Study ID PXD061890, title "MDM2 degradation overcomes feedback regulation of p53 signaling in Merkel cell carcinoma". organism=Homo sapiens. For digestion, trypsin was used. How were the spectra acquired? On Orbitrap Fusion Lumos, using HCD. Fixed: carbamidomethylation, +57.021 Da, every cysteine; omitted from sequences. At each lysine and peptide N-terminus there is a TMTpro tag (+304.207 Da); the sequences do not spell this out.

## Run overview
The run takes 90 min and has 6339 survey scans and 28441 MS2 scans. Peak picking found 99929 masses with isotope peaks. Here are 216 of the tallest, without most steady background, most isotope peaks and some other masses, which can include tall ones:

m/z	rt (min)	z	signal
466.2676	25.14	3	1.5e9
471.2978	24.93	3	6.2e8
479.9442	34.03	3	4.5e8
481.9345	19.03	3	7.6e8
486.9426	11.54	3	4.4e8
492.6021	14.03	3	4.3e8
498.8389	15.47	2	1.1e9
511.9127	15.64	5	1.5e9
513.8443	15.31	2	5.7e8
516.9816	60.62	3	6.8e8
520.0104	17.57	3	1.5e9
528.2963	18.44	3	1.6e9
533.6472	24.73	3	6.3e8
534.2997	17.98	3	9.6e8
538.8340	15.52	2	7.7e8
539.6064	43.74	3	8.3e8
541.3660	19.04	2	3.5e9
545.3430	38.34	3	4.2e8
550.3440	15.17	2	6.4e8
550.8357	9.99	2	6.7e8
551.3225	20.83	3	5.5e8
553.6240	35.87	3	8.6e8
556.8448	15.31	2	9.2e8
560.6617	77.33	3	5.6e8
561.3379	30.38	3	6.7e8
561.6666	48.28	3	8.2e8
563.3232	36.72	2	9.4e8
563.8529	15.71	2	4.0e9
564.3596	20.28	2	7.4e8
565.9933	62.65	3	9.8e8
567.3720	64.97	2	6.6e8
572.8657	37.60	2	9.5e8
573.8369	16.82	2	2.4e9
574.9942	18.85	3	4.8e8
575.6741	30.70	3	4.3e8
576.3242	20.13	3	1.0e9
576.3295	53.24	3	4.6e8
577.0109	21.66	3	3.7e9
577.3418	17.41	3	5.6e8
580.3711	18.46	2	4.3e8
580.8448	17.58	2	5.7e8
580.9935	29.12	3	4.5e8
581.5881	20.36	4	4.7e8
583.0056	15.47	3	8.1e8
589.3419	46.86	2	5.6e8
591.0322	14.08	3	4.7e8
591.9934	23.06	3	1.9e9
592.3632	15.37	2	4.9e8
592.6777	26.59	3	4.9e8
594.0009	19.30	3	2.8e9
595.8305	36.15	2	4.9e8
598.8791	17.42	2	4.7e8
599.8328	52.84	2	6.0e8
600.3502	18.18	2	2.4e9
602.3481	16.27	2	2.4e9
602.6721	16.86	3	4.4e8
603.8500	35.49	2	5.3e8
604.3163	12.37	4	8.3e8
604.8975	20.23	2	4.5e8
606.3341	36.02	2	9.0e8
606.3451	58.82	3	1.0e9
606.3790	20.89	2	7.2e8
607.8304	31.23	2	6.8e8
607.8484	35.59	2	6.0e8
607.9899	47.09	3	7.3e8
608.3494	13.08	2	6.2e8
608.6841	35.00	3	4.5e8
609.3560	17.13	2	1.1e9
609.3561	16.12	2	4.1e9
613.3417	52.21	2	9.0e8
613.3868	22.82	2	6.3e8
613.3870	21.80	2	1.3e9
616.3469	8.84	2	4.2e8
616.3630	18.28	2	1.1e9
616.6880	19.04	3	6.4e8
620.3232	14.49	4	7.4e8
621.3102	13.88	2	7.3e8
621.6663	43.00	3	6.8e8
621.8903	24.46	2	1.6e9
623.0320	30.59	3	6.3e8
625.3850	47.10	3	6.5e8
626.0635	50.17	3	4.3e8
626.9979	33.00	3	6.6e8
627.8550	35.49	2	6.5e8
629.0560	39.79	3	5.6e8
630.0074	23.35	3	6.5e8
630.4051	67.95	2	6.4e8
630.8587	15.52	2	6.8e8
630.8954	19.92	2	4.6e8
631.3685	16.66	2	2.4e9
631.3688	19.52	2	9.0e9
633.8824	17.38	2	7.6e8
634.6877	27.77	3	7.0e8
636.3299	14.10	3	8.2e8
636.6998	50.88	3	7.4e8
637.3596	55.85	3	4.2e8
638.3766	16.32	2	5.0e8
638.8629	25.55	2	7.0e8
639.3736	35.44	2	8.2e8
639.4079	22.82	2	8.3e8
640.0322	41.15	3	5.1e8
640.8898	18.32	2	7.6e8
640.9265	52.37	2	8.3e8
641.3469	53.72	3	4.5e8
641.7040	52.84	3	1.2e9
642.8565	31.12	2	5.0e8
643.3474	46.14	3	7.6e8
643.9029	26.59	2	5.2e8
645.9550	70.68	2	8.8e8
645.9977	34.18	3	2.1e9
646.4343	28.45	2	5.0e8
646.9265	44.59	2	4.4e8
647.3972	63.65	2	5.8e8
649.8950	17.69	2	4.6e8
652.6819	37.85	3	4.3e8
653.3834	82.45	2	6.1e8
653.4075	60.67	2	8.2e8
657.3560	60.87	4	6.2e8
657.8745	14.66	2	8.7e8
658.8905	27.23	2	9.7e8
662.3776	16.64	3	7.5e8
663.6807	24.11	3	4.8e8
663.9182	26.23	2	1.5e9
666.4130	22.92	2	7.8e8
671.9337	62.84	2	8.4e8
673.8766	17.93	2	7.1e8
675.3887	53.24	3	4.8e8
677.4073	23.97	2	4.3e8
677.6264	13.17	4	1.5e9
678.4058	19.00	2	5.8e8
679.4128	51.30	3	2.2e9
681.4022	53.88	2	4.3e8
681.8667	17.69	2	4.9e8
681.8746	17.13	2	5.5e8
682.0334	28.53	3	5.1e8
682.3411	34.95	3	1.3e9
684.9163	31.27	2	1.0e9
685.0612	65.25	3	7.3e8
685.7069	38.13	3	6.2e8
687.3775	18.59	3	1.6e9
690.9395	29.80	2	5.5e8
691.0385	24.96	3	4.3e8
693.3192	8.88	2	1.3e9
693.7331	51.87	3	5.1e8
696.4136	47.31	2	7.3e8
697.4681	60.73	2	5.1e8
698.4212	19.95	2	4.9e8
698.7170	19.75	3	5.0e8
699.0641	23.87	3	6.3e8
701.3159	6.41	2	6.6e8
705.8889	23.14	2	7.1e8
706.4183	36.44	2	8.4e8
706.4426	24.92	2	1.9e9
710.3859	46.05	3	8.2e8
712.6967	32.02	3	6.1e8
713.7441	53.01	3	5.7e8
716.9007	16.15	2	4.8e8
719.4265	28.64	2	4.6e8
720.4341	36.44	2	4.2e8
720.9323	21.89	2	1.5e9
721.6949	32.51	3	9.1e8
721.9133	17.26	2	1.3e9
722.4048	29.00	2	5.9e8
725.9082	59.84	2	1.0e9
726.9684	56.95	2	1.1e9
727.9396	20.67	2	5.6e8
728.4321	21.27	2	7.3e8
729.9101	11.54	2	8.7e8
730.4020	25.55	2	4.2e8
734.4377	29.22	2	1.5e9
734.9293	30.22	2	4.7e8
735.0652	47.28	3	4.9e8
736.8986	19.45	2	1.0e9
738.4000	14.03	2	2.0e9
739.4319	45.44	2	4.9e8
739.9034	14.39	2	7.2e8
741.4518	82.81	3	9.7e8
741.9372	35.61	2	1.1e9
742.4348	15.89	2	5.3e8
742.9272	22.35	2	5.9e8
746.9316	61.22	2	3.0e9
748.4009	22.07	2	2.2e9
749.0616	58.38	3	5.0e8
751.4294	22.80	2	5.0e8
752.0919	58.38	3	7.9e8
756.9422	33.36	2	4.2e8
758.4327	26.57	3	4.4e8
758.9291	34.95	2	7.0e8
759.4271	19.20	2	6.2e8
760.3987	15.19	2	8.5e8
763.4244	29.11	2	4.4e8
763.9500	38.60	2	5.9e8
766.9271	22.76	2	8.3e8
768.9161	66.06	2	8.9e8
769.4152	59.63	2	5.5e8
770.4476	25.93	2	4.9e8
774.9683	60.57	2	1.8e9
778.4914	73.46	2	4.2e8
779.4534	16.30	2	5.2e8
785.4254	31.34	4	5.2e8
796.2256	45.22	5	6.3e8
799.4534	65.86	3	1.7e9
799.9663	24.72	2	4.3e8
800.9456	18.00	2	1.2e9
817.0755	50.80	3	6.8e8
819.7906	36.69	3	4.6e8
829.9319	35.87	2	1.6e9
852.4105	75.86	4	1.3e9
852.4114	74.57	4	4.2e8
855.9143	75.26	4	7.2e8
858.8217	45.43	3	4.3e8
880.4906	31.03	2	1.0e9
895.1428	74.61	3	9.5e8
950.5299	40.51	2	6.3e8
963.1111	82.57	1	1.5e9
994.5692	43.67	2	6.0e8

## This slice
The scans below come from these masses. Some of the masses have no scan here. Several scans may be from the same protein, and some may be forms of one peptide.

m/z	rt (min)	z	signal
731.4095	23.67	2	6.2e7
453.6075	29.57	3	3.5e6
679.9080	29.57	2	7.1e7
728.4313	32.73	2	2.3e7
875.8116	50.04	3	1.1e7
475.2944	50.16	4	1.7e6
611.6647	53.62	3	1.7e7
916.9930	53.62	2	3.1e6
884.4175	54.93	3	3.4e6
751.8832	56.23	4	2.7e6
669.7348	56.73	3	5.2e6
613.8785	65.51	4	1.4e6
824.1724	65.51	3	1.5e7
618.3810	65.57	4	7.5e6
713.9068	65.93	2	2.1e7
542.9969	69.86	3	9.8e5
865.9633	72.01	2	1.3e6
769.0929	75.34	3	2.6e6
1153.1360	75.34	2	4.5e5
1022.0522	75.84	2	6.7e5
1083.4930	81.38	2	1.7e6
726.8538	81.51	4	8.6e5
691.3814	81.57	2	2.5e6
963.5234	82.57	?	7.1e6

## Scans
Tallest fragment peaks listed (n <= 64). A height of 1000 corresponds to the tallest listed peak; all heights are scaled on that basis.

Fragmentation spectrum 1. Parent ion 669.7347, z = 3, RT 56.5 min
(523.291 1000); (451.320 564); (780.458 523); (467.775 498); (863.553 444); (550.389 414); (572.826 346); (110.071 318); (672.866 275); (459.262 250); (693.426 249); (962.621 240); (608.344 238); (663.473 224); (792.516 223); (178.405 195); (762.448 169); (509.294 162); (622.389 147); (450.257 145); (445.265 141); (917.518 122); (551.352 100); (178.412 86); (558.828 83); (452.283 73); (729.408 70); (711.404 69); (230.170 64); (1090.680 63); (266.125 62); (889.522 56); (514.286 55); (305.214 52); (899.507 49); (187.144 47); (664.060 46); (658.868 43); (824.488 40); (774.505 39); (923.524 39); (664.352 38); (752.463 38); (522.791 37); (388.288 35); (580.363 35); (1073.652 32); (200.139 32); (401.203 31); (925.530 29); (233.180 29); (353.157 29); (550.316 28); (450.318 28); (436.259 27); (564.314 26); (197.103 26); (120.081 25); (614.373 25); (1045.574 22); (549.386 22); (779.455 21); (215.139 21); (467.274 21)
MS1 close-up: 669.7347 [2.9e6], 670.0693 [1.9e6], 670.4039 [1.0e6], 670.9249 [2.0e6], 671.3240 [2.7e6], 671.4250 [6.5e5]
Explained peaks: 451.320 is y1+, 550.389 is y2+, 663.473 is y3+, 792.516 is y4+, 863.553 is y5+, 962.621 is y6+, 1090.680 is y7+, 614.373 is y8++, 452.283 is b1+, 551.352 is b2+, 622.389 is b3+, 693.426 is b4+, 780.458 is b5+, 917.518 is b6+, 459.262 is b6++, 1045.574 is b7+, 523.291 is b7++, 572.826 is b8++, 608.344 is b9++, 672.866 is b10++, 729.408 is b11++, 774.505 is y4-H2O+, 1073.652 is y7-NH3+, 762.448 is b5-H2O+, 899.507 is b6-H2O+, 450.257 is b6-H2O++, 514.286 is b7-H2O++, 564.314 is b8-NH3++, 664.352 is b10-NH3++, 752.463 is a5+, 889.522 is a6+, 664.060 is parent-NH3+++, 266.125 is int(HQ), 353.157 is int(SHQ), 110.071 is imm H, 120.081 is imm F, 305.214 is cleaved tag
Leading candidate: FVAASHQVAELVK, 99%
Protein: Putative ATP-dependent RNA helicase DHX57 (DHX57, Q6P158)

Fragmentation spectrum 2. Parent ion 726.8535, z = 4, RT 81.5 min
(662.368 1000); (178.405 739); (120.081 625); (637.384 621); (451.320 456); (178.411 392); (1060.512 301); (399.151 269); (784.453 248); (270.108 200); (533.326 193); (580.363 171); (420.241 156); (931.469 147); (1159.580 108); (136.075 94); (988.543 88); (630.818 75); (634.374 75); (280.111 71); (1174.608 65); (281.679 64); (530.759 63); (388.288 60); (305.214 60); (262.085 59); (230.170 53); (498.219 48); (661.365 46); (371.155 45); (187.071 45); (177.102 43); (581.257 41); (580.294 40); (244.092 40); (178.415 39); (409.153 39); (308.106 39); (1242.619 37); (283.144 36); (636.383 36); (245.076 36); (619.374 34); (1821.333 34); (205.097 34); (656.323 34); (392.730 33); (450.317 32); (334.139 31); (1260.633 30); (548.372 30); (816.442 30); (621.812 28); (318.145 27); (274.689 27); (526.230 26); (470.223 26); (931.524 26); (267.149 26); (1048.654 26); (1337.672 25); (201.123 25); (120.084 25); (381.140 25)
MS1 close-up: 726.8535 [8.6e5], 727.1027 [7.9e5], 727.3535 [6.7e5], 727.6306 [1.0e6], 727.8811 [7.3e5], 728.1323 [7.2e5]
Explained peaks: 451.320 is y1+, 580.363 is y2+, 637.384 is y3+, 784.453 is y4+, 392.730 is y4++, 931.524 is y5+, 988.543 is y6+, 1174.608 is y8+, 1337.672 is y9+, 420.241 is b1+, 533.326 is b2+, 662.368 is b3+, 816.442 is b5+, 931.469 is b6+, 1060.512 is b7+, 1159.580 is b8+, 1260.633 is b9+, 281.679 is y2-H2O++, 619.374 is y3-H2O+, 1242.619 is b9-H2O+, 634.374 is a3+, 177.102 is int(GF-CO), 187.071 is int(GE), 201.123 is int(VT), 205.097 is int(GF), 244.092 is int(GEG), 245.076 is int(DE), 262.085 is int(TC), 270.108 is int(PGD), 280.111 is int(CF-CO), 308.106 is int(CF), 334.139 is int(EGF), 399.151 is int(EPGD), 409.153 is int(TCF), 498.219 is int(PGDEV), 120.081 is imm F, 136.075 is imm Y, 305.214 is cleaved tag
Leading candidate: DIEPGDEVTCFYGEGFFGEK, 99%
Protein: Histone-lysine N-methyltransferase KMT5C (KMT5C, Q86Y97)

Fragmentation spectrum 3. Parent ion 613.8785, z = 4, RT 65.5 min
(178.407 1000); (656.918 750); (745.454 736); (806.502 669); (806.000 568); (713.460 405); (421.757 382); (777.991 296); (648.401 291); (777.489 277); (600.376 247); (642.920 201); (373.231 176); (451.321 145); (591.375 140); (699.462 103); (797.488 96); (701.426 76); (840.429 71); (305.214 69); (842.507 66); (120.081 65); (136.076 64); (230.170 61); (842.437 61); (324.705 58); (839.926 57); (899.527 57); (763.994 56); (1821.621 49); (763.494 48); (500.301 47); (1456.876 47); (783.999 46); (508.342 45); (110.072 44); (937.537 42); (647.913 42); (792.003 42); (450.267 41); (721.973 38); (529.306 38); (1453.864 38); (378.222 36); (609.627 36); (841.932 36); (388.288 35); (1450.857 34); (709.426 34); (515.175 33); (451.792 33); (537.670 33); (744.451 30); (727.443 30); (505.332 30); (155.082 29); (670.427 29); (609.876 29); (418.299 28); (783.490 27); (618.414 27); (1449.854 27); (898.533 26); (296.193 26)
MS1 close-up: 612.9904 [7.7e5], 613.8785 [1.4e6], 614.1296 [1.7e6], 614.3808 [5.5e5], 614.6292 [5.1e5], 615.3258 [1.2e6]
Explained peaks: 451.321 is y1+, 508.342 is y2+, 591.375 is y3+, 296.193 is y3++, 648.401 is y4+, 324.705 is y4++, 745.454 is y5+, 373.231 is y5++, 842.507 is y6+, 421.757 is y6++, 899.527 is y7+, 450.267 is y7++, 1453.864 is y12+, 727.443 is y12++, 505.332 is b2+, 618.414 is b3+, 451.792 is b5++, 600.376 is b8++, 656.918 is b9++, 713.460 is b10++, 777.489 is b11++, 806.000 is b12++, 647.913 is b9-H2O++, 797.488 is b12-NH3++, 609.627 is parent-NH3++++, 155.082 is int(GP), 305.214 is cleaved tag, 609.876 is parent-NH3++++ isotope, 777.991 is b11++ isotope, 806.502 is b12++ isotope
Leading candidate: TVLQRPLSLIQGPPGT[Dehydrated]GK, 90%
Protein: Regulator of nonsense transcripts 1 (UPF1, Q92900)

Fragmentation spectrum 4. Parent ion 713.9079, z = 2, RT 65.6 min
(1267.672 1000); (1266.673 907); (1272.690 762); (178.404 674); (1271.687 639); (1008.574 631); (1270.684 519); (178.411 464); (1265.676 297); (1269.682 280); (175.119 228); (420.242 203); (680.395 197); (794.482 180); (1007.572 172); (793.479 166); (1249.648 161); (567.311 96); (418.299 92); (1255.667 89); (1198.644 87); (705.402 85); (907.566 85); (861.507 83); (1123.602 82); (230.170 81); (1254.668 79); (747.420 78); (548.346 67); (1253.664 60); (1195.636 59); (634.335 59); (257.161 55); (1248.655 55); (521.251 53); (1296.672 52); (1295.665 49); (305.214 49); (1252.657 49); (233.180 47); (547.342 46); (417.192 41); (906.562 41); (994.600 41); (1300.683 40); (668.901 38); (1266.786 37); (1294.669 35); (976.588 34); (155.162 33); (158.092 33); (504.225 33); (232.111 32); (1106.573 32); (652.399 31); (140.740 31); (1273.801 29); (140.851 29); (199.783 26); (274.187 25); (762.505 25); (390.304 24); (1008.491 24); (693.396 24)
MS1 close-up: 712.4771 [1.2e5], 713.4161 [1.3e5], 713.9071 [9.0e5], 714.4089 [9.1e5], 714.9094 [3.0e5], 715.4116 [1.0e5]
Explained peaks: 175.119 is y1+, 274.187 is y2+, 521.251 is y4+, 634.335 is y5+, 747.420 is y6+, 1007.572 is y8+, 420.242 is b1+, 567.311 is b2+, 680.395 is b3+, 793.479 is b4+, 906.562 is b5+, 158.092 is y1-NH3+, 257.161 is y2-NH3+, 417.192 is y3-NH3+, 504.225 is y4-NH3+, 652.399 is a3+, 305.214 is cleaved tag
Leading candidate: DFIILSCVR, 99%
Protein: Regulator of nonsense transcripts 1 (UPF1, Q92900)

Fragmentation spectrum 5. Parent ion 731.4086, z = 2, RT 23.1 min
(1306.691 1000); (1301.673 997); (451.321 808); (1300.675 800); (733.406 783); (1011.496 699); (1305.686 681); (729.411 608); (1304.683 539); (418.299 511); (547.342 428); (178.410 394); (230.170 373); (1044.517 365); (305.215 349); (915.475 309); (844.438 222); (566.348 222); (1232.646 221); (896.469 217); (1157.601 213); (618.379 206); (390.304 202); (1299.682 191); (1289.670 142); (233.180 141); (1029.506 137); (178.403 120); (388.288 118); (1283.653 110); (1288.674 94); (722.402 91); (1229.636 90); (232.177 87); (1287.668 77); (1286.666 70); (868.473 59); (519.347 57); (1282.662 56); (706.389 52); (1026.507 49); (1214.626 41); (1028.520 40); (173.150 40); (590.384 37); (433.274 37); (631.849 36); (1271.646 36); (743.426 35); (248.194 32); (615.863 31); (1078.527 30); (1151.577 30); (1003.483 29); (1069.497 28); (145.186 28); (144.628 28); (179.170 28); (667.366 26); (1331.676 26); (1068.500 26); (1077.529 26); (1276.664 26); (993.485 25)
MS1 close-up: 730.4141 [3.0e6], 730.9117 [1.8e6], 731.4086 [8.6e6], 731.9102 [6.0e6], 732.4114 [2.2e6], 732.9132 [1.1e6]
Explained peaks: 451.321 is y1+, 566.348 is y2+, 729.411 is y3+, 844.438 is y4+, 915.475 is y5+, 1044.517 is y6+, 418.299 is b1+, 547.342 is b2+, 618.379 is b3+, 733.406 is b4+, 896.469 is b5+, 1011.496 is b6+, 1026.507 is y6-H2O+, 993.485 is b6-H2O+, 390.304 is a1+, 519.347 is a2+, 590.384 is a3+, 868.473 is a5+, 722.402 is parent-H2O++, 305.215 is cleaved tag
Leading candidate: LEADYDK, 99%
Protein: Regulator of nonsense transcripts 1 (UPF1, Q92900)

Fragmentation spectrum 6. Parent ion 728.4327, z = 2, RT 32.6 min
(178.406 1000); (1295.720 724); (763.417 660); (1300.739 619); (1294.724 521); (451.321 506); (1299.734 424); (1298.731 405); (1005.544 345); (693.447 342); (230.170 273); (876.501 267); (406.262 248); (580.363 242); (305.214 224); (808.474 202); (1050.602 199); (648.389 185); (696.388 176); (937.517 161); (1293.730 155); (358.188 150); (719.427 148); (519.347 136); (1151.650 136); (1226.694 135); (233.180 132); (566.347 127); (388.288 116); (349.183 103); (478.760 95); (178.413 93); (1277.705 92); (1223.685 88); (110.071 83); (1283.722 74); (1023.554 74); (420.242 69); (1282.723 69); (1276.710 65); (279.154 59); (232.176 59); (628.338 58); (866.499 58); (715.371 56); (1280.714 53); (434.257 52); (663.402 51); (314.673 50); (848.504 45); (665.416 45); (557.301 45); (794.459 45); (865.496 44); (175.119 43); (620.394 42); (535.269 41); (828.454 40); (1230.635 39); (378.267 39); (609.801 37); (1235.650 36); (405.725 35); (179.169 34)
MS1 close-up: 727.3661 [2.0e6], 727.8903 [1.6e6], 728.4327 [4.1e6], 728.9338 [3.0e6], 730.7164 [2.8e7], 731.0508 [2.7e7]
Explained peaks: 451.321 is y1+, 580.363 is y2+, 693.447 is y3+, 808.474 is y4+, 937.517 is y5+, 1050.602 is y6+, 406.262 is b1+, 519.347 is b2+, 648.389 is b3+, 763.417 is b4+, 876.501 is b5+, 1005.544 is b6+, 378.267 is a1+, 620.394 is a3+, 848.504 is a5+, 719.427 is parent-H2O++, 305.214 is cleaved tag
Leading candidate: TLEDLEK, 70% / TLEDIEK, 30%
The sequence fits with Ile and with Leu.
Protein: Regulator of nonsense transcripts 1 (UPF1, Q92900) (or a close relative)

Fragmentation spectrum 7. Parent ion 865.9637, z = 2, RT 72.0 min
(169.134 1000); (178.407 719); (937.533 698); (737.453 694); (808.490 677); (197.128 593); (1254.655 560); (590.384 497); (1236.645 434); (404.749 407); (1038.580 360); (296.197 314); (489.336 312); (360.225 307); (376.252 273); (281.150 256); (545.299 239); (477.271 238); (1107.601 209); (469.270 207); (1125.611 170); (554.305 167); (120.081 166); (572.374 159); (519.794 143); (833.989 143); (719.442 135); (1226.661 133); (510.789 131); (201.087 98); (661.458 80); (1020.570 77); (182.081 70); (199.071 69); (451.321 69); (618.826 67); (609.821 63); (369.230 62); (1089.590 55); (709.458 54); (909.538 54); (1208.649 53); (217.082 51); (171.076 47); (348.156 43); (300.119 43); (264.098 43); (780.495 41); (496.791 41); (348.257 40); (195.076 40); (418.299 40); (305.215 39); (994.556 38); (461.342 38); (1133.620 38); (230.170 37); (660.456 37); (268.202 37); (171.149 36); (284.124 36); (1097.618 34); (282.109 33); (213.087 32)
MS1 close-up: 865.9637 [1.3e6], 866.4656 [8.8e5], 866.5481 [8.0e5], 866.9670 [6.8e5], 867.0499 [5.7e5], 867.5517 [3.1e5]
Explained peaks: 182.081 is y1+, 281.150 is y2+, 477.271 is y4+, 376.252 is b1+, 489.336 is b2+, 590.384 is b3+, 737.453 is b4+, 808.490 is b5+, 937.533 is b6+, 1038.580 is b7+, 1125.611 is b8+, 1254.655 is b9+, 572.374 is b3-H2O+, 719.442 is b4-H2O+, 1020.570 is b7-H2O+, 1107.601 is b8-H2O+, 1236.645 is b9-H2O+, 348.257 is a1+, 461.342 is a2+, 709.458 is a4+, 780.495 is a5+, 909.538 is a6+, 1097.618 is a8+, 1226.661 is a9+, 169.134 is int(PV-CO), 197.128 is int(PV), 199.071 is int(SE-H2O), 201.087 is int(AE), 217.082 is int(SE), 296.197 is int(PVV), 348.156 is int(FAE), 120.081 is imm F, 305.215 is cleaved tag
Leading candidate: ALTFAETSEPVVY, 99%
Protein: Putative ATP-dependent RNA helicase DHX57 (DHX57, Q6P158)

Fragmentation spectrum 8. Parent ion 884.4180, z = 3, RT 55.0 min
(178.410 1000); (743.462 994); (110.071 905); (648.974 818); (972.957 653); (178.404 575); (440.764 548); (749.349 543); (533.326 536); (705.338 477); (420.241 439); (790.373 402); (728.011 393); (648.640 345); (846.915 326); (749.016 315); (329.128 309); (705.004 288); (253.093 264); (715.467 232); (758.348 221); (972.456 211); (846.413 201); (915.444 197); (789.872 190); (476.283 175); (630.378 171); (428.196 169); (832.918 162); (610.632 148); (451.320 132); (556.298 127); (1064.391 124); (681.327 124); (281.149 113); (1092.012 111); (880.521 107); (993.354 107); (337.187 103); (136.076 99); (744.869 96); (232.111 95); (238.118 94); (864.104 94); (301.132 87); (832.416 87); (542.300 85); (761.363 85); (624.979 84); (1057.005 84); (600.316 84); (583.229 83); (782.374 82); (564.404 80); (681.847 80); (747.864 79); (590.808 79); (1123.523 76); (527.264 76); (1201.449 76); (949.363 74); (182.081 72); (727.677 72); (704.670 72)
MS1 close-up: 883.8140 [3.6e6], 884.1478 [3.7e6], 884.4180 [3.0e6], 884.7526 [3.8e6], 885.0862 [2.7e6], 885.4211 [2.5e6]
Explained peaks: 182.081 is y1+, 281.149 is y2+, 420.241 is b1+, 533.326 is b2+, 630.378 is b3+, 743.462 is b4+, 880.521 is b5+, 440.764 is b5++, 476.283 is b6++, 556.298 is b7++, 761.363 is b10++, 789.872 is b11++, 846.413 is b12++, 972.456 is b14++, 590.808 is b8-H2O++, 715.467 is a4+, 329.128 is int(PAC), 428.196 is int(PACV), 527.264 is int(PACVV), 110.071 is imm H, 136.076 is imm Y, 846.915 is b12++ isotope
Leading candidate: DLPIHACSYCGIHDPACVVY, 99%
Protein: Regulator of nonsense transcripts 1 (UPF1, Q92900)

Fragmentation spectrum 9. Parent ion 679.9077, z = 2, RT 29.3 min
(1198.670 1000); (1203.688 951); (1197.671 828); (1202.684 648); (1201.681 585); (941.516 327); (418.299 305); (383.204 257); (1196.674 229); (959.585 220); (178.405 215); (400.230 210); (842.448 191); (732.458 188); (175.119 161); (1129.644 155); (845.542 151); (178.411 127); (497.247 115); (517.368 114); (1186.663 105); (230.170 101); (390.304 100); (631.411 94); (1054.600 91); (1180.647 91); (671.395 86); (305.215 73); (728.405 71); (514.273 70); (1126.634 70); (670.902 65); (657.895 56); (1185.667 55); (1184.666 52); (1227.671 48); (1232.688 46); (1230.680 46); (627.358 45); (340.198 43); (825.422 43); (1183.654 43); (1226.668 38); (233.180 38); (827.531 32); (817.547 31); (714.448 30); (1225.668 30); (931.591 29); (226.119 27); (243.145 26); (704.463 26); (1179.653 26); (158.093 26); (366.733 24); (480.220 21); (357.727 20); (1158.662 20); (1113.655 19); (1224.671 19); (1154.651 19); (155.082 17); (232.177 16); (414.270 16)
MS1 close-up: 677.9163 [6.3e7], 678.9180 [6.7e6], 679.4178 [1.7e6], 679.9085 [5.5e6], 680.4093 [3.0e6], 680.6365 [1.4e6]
Explained peaks: 175.119 is y1+, 400.230 is y4+, 514.273 is y5+, 627.358 is y6+, 728.405 is y7+, 842.448 is y8+, 941.516 is y9+, 418.299 is b1+, 517.368 is b2+, 631.411 is b3+, 732.458 is b4+, 845.542 is b5+, 959.585 is b6+, 1113.655 is b8+, 158.093 is y1-NH3+, 383.204 is y4-NH3+, 497.247 is y5-NH3+, 825.422 is y8-NH3+, 714.448 is b4-H2O+, 827.531 is b5-H2O+, 390.304 is a1+, 704.463 is a4+, 817.547 is a5+, 931.591 is a6+, 670.902 is parent-H2O++, 671.395 is parent-NH3++, 226.119 is int(PGA), 305.215 is cleaved tag
Leading candidate: LVNTINPGAR, 99%
Protein: Regulator of nonsense transcripts 1 (UPF1, Q92900)

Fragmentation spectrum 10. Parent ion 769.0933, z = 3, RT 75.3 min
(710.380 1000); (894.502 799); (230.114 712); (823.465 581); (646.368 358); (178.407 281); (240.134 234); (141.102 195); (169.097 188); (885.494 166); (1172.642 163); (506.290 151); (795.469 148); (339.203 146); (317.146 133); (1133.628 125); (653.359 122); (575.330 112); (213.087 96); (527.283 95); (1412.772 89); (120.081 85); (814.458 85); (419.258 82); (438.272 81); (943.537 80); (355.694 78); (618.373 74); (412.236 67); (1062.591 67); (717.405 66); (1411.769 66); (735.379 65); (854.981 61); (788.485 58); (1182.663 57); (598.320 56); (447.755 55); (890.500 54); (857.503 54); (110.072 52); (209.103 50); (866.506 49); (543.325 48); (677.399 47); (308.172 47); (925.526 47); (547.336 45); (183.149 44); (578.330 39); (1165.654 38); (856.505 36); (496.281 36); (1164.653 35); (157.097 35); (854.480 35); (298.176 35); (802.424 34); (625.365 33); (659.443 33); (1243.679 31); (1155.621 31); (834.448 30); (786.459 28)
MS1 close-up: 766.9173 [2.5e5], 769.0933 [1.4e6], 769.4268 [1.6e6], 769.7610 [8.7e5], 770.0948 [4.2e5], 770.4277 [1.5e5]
Explained peaks: 230.114 is y2+, 317.146 is y3+, 527.283 is y5+, 598.320 is y6+, 735.379 is y7+, 834.448 is y8+, 1172.642 is y11+, 1243.679 is y12+, 1411.769 is y14+, 419.258 is b1+, 506.290 is b2+, 653.359 is b3+, 710.380 is b4+, 823.465 is b5+, 894.502 is b6+, 1062.591 is b8+, 1133.628 is b9+, 854.480 is b14++, 213.087 is y2-NH3+, 1155.621 is y11-NH3+, 625.365 is a3+, 795.469 is a5+, 866.506 is a6+, 141.102 is int(AP-CO), 169.097 is int(AP), 209.103 is int(HA), 240.134 is int(APA), 298.176 is int(PLS), 308.172 is int(VHA), 339.203 is int(PLQ), 438.272 is int(PLQV), 575.330 is int(PLQVH), 578.330 is int(PAAPLQ), 646.368 is int(PLQVHA), 110.072 is imm H, 120.081 is imm F, 854.981 is b14++ isotope, 1412.772 is y14+ isotope
Leading candidate: NSFGLAPAAPLQVHAPLSPN, 99%
Protein: AP-1 complex subunit beta-1 (AP1B1, Q10567)

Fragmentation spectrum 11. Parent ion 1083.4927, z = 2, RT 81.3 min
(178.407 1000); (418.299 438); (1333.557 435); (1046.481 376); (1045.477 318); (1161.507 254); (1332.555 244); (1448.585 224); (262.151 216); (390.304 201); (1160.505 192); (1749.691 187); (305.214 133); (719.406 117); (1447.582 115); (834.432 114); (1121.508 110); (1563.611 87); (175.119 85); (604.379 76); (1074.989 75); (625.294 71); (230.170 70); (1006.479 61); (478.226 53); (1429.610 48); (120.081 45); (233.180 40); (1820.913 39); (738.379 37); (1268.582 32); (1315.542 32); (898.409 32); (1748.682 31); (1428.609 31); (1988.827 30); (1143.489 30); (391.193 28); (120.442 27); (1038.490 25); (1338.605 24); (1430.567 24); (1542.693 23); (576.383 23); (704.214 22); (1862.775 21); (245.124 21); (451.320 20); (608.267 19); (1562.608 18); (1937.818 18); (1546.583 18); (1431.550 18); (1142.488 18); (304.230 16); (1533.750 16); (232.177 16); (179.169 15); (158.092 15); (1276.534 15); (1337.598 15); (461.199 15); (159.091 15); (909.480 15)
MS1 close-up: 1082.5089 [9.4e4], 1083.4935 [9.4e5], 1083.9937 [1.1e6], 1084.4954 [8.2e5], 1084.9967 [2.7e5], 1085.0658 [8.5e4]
Explained peaks: 175.119 is y1+, 262.151 is y2+, 391.193 is y3+, 478.226 is y4+, 625.294 is y5+, 738.379 is y6+, 898.409 is y7+, 1045.477 is y8+, 1160.505 is y9+, 1332.555 is y11+, 1447.582 is y12+, 1562.608 is y13+, 1748.682 is y14+, 418.299 is b1+, 604.379 is b2+, 719.406 is b3+, 834.432 is b4+, 1006.479 is b6+, 1121.508 is b7+, 1268.582 is b8+, 1428.609 is b9+, 158.092 is y1-NH3+, 245.124 is y2-NH3+, 461.199 is y4-NH3+, 608.267 is y5-NH3+, 1142.488 is y9-H2O+, 1143.489 is y9-NH3+, 1430.567 is y12-NH3+, 390.304 is a1+, 576.383 is a2+, 1074.989 is parent-NH3++, 120.081 is imm F, 159.091 is imm W, 305.214 is cleaved tag, 1046.481 is y8+ isotope, 1161.507 is y9+ isotope, 1429.610 is b9+ isotope
Leading candidate: IWDDGDDFCIFSESR, 99%
Protein: Putative ATP-dependent RNA helicase DHX57 (DHX57, Q6P158)

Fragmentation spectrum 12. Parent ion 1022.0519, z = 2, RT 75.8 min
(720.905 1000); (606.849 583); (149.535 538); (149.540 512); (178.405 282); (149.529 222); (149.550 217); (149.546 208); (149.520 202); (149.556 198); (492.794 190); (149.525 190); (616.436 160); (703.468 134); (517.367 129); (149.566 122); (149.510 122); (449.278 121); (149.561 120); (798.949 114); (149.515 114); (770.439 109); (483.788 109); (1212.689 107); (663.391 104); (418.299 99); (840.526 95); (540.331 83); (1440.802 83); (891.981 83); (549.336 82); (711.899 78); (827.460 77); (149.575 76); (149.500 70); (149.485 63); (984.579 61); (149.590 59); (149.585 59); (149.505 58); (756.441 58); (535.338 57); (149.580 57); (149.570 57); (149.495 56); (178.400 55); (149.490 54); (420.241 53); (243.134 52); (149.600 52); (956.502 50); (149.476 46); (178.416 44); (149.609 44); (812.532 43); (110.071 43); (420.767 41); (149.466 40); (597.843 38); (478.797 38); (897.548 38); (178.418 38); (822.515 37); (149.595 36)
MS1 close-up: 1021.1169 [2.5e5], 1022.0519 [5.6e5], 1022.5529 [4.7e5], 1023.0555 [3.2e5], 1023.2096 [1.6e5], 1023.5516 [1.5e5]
Explained peaks: 418.299 is b1+, 517.367 is b2+, 616.436 is b3+, 703.468 is b4+, 840.526 is b5+, 897.548 is b6+, 984.579 is b7+, 549.336 is b8++, 1212.689 is b9+, 606.849 is b9++, 663.391 is b10++, 1440.802 is b11+, 720.905 is b11++, 770.439 is b12++, 798.949 is b13++, 827.460 is b14++, 891.981 is b15++, 956.502 is b16++, 243.134 is y2-H2O+, 822.515 is b5-H2O+, 540.331 is b8-H2O++, 597.843 is b9-H2O++, 711.899 is b11-H2O++, 812.532 is a5+, 110.071 is imm H
Leading candidate: LVVSHGSIDLDVGGEEL, 99%
Protein: Histone-lysine N-methyltransferase KMT5C (KMT5C, Q86Y97)

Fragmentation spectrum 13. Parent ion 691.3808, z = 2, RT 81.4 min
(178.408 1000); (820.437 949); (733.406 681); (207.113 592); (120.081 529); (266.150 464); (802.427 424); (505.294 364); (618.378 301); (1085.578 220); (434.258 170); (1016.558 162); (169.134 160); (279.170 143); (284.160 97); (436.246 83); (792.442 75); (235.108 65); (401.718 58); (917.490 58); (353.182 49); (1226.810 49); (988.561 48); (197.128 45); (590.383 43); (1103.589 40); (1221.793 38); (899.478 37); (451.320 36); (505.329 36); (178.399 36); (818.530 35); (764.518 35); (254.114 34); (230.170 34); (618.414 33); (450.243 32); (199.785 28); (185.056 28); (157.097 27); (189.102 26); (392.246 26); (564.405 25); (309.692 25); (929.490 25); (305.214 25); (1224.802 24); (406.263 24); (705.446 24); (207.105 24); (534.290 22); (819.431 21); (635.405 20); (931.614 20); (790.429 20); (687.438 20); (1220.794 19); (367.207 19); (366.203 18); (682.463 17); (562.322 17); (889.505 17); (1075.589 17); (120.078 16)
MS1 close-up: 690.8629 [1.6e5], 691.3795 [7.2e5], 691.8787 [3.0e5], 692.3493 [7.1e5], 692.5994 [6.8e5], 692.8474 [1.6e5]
Explained peaks: 279.170 is y2+, 366.203 is y3+, 562.322 is y5+, 434.258 is b1+, 505.294 is b2+, 618.378 is b3+, 733.406 is b4+, 820.437 is b5+, 917.490 is b6+, 1016.558 is b7+, 1103.589 is b8+, 802.427 is b5-H2O+, 899.478 is b6-H2O+, 1085.578 is b8-H2O+, 406.263 is a1+, 590.383 is a3+, 792.442 is a5+, 988.561 is a7+, 1075.589 is a8+, 169.134 is int(PV-CO), 197.128 is int(PV), 207.113 is int(SF-CO), 235.108 is int(SF), 266.150 is int(SPV-H2O), 284.160 is int(SPV), 120.081 is imm F, 305.214 is cleaved tag
Leading candidate: EAIDSPVSFL, 99%
Protein: Regulator of nonsense transcripts 1 (UPF1, Q92900)

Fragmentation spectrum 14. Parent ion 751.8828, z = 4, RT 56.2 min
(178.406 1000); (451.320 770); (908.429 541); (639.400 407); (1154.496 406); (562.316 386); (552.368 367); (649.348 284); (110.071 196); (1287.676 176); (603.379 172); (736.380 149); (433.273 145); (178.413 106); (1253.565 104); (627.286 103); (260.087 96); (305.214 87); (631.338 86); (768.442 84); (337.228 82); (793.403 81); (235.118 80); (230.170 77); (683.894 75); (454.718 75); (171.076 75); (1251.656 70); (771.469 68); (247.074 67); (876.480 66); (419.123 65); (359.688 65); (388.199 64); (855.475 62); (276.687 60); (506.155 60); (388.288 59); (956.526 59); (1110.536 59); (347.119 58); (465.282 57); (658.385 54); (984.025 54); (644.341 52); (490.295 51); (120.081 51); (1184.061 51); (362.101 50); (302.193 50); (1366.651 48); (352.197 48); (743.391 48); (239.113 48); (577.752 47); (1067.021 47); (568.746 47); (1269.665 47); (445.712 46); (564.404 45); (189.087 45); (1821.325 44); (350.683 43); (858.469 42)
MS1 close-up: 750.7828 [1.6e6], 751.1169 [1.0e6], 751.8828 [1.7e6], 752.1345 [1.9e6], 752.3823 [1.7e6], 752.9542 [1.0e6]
Explained peaks: 451.320 is y1+, 552.368 is y2+, 276.687 is y2++, 639.400 is y3+, 768.442 is y4+, 855.475 is y5+, 956.526 is y6+, 1287.676 is y9+, 644.341 is y9++, 876.480 is y13++, 433.273 is b2+, 562.316 is b3+, 649.348 is b4+, 736.380 is b5+, 793.403 is b6+, 908.429 is b7+, 1154.496 is b9+, 1253.565 is b10+, 1366.651 is b11+, 1269.665 is y9-H2O+, 631.338 is b4-H2O+, 171.076 is int(TS-H2O), 189.087 is int(TS), 235.118 is int(HP), 239.113 is int(TH), 247.074 is int(DM), 260.087 is int(SGD), 347.119 is int(SSGD), 352.197 is int(LTH), 362.101 is int(DMD), 419.123 is int(GDMD), 465.282 is int(LLTH), 110.071 is imm H, 120.081 is imm F, 305.214 is cleaved tag
Leading candidate: GAESSGDMDVLLTHPSFTSESTK, 99%
Protein: DNA polymerase beta (POLB, P06746)

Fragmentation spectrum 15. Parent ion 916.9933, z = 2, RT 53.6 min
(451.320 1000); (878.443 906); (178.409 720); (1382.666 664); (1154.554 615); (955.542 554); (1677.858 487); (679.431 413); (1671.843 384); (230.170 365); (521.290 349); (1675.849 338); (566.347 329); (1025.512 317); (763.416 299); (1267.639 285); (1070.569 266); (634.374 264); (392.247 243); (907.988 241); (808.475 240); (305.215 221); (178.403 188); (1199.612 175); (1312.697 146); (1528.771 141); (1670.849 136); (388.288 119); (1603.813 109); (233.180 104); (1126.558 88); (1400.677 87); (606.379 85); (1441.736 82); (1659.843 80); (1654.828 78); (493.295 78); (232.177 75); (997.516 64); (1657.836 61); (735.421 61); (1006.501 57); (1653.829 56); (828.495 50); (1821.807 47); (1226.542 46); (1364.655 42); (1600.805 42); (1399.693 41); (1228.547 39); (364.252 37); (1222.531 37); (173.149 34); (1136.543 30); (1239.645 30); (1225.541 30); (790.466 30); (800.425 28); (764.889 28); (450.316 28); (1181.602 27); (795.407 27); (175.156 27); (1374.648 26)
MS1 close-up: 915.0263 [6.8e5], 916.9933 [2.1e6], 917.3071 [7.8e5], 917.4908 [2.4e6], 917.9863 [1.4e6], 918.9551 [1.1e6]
Explained peaks: 451.320 is y1+, 566.347 is y2+, 679.431 is y3+, 808.475 is y4+, 955.542 is y5+, 1070.569 is y6+, 1199.612 is y7+, 1312.697 is y8+, 1441.736 is y9+, 392.247 is b1+, 521.290 is b2+, 634.374 is b3+, 763.416 is b4+, 878.443 is b5+, 1025.512 is b6+, 1154.554 is b7+, 1267.639 is b8+, 1382.666 is b9+, 790.466 is y4-H2O+, 1181.602 is y7-H2O+, 1136.543 is b7-H2O+, 1364.655 is b9-H2O+, 364.252 is a1+, 493.295 is a2+, 606.379 is a3+, 735.421 is a4+, 997.516 is a6+, 1126.558 is a7+, 1239.645 is a8+, 907.988 is parent-H2O++, 305.215 is cleaved tag
Leading candidate: SELEDFELDK, 99%
Protein: Fanconi anemia group I protein (FANCI, Q9NVI1)

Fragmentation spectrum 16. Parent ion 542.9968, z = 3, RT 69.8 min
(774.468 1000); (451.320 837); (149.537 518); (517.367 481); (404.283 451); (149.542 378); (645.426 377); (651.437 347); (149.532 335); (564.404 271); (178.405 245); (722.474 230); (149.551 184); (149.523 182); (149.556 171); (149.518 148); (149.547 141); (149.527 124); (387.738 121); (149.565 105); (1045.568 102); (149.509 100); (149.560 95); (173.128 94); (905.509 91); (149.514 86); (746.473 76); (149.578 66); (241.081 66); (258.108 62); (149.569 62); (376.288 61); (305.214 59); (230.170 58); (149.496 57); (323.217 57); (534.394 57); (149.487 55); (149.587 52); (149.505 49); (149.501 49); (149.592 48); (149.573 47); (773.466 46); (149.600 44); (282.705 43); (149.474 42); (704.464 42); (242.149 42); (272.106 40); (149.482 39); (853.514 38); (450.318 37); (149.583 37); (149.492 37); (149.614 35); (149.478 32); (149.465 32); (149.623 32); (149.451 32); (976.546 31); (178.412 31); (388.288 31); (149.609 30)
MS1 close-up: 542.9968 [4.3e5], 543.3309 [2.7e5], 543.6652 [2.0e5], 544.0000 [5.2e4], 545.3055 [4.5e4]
Explained peaks: 451.320 is y1+, 564.404 is y2+, 282.705 is y2++, 651.437 is y3+, 722.474 is y4+, 853.514 is y5+, 404.283 is b1+, 517.367 is b2+, 645.426 is b3+, 774.468 is b4+, 905.509 is b5+, 976.546 is b6+, 704.464 is y4-H2O+, 1045.568 is b7-H2O+, 376.288 is a1+, 746.473 is a4+, 242.149 is int(LQ), 258.108 is int(QE), 305.214 is cleaved tag
Leading candidate: VLQEMASLK, 99%
Protein: Putative ATP-dependent RNA helicase DHX57 (DHX57, Q6P158)

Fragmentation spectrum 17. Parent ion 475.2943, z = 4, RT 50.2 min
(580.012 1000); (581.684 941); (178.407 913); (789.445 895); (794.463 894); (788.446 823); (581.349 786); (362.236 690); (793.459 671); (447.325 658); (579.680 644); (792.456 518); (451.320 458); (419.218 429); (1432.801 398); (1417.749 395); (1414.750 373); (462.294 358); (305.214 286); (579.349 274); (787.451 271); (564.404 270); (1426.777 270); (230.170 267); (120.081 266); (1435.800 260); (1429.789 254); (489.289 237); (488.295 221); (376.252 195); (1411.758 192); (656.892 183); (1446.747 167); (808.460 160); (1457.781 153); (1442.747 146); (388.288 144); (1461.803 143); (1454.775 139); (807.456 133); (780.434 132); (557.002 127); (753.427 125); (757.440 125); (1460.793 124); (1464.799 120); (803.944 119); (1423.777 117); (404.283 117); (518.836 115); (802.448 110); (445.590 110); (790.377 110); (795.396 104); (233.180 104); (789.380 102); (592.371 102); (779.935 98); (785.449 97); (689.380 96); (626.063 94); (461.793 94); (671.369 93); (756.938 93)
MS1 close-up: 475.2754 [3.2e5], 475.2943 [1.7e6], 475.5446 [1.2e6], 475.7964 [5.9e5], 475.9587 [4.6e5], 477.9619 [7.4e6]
Explained peaks: 451.320 is y1+, 564.404 is y2+, 488.295 is y5++, 462.294 is b3++, 518.836 is b4++, 592.371 is b5++, 120.081 is imm F, 305.214 is cleaved tag
Leading candidate: KGEIFELK and a sodium ion in place of a proton (+21.982 Da), position not fixed by the fragments, 40%
Protein: AP-1 complex subunit beta-1 (AP1B1, Q10567) (or a close relative), if the peptide is right

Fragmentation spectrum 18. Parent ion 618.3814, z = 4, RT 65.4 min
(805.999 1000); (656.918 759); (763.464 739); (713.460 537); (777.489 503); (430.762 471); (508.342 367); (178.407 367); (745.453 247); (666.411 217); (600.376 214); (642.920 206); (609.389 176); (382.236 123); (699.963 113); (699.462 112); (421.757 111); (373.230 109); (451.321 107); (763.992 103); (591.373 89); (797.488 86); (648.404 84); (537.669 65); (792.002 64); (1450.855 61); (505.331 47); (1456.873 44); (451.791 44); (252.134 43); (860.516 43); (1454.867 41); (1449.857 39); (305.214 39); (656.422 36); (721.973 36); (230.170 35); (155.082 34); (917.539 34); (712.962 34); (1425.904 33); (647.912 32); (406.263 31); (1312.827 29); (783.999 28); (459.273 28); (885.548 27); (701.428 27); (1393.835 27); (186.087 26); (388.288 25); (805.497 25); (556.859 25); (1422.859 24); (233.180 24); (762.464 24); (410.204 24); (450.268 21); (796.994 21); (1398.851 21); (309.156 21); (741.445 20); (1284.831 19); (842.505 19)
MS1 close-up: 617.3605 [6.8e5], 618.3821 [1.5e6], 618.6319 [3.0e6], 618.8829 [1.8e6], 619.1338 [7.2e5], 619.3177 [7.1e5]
Against scan 3, this peptide measures about 18.01 Da heavier. Shared peaks include scan 3's b5++, b8++, b9++, b10++, b11++, b12++, y1+ and y2+. Moved by the same mass, divided by the ion's charge: scan 3's y3+ to 609.389, y4+ to 666.411, y5+ to 763.464, y5++ to 382.236, y6+ to 860.516.
Explained peaks: 451.321 is y1+, 508.342 is y2+, 609.389 is y3+, 666.411 is y4+, 763.464 is y5+, 382.236 is y5++, 860.516 is y6+, 430.762 is y6++, 917.539 is y7+, 459.273 is y7++, 406.263 is b1+, 505.331 is b2+, 451.791 is b5++, 556.859 is b7++, 600.376 is b8++, 1312.827 is b9+, 656.918 is b9++, 1425.904 is b10+, 713.460 is b10++, 777.489 is b11++, 805.999 is b12++, 648.404 is y4-H2O+, 745.453 is y5-H2O+, 373.230 is y5-H2O++, 842.505 is y6-H2O+, 421.757 is y6-H2O++, 450.268 is y7-H2O++, 1454.867 is y12-NH3+, 885.548 is b5-NH3+, 647.912 is b9-H2O++, 796.994 is b12-H2O++, 797.488 is b12-NH3++, 1284.831 is a9+, 155.082 is int(GP), 186.087 is int(QG), 252.134 is int(GPP), 309.156 is int(GPPG), 410.204 is int(PPGTG), 305.214 is cleaved tag
Leading candidate: TVLQRPLSLIQGPPGTGK, 99%
Protein: Regulator of nonsense transcripts 1 (UPF1, Q92900)

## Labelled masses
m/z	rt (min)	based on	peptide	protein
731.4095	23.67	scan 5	LEADYDK	UPF1
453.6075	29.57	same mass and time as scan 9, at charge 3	LVNTINPGAR	UPF1
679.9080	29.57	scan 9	LVNTINPGAR	UPF1
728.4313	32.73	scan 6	TLEDLEK (I or L uncertain)	UPF1 (or a close relative)
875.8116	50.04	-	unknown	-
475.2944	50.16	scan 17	KGEIFELK plus a sodium ion in place of a proton (+21.982 Da), site not determined (only a guess)	AP1B1 (or a close relative), if the peptide is right
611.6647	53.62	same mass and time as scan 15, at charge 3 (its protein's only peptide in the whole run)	SELEDFELDK	FANCI (rests on one peptide)
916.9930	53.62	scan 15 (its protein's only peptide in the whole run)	SELEDFELDK	FANCI (rests on one peptide)
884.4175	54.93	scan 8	DLPIHACSYCGIHDPACVVY	UPF1
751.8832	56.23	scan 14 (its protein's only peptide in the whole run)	GAESSGDMDVLLTHPSFTSESTK	POLB (rests on one peptide)
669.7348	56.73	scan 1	FVAASHQVAELVK	DHX57
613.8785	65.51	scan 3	TVLQRPLSLIQGPPGT[Dehydrated]GK	UPF1
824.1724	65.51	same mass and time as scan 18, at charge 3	TVLQRPLSLIQGPPGTGK	UPF1
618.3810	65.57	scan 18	TVLQRPLSLIQGPPGTGK	UPF1
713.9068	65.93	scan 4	DFIILSCVR	UPF1
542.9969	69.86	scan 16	VLQEMASLK	DHX57
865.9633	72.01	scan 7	ALTFAETSEPVVY	DHX57
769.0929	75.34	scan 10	NSFGLAPAAPLQVHAPLSPN	AP1B1
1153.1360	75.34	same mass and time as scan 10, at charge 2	NSFGLAPAAPLQVHAPLSPN	AP1B1
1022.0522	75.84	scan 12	LVVSHGSIDLDVGGEEL	KMT5C
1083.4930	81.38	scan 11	IWDDGDDFCIFSESR	DHX57
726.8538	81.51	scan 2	DIEPGDEVTCFYGEGFFGEK	KMT5C
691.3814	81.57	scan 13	EAIDSPVSFL	UPF1
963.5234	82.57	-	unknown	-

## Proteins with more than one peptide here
- Scans 1, 7, 11 and 16: 4 peptides of Putative ATP-dependent RNA helicase DHX57 (DHX57, Q6P158). These scans cover residues 57-71, 397-409, 1155-1163 and 1333-1345 of its 1386 residues.
- Scans 2 and 12: 2 peptides of Histone-lysine N-methyltransferase KMT5C (KMT5C, Q86Y97). These scans cover residues 206-225 and 446-462 of its 462 residues.
- Scans 3, 4, 5, 6, 8, 9, 13 and 18: 7 peptides of Regulator of nonsense transcripts 1 (UPF1, Q92900). These scans cover residues 117-136, 276-282, 312-318, 492-509, 561-570, 846-854 and 930-939 of its 1129 residues. 1 of the peptides could also come from a close relative.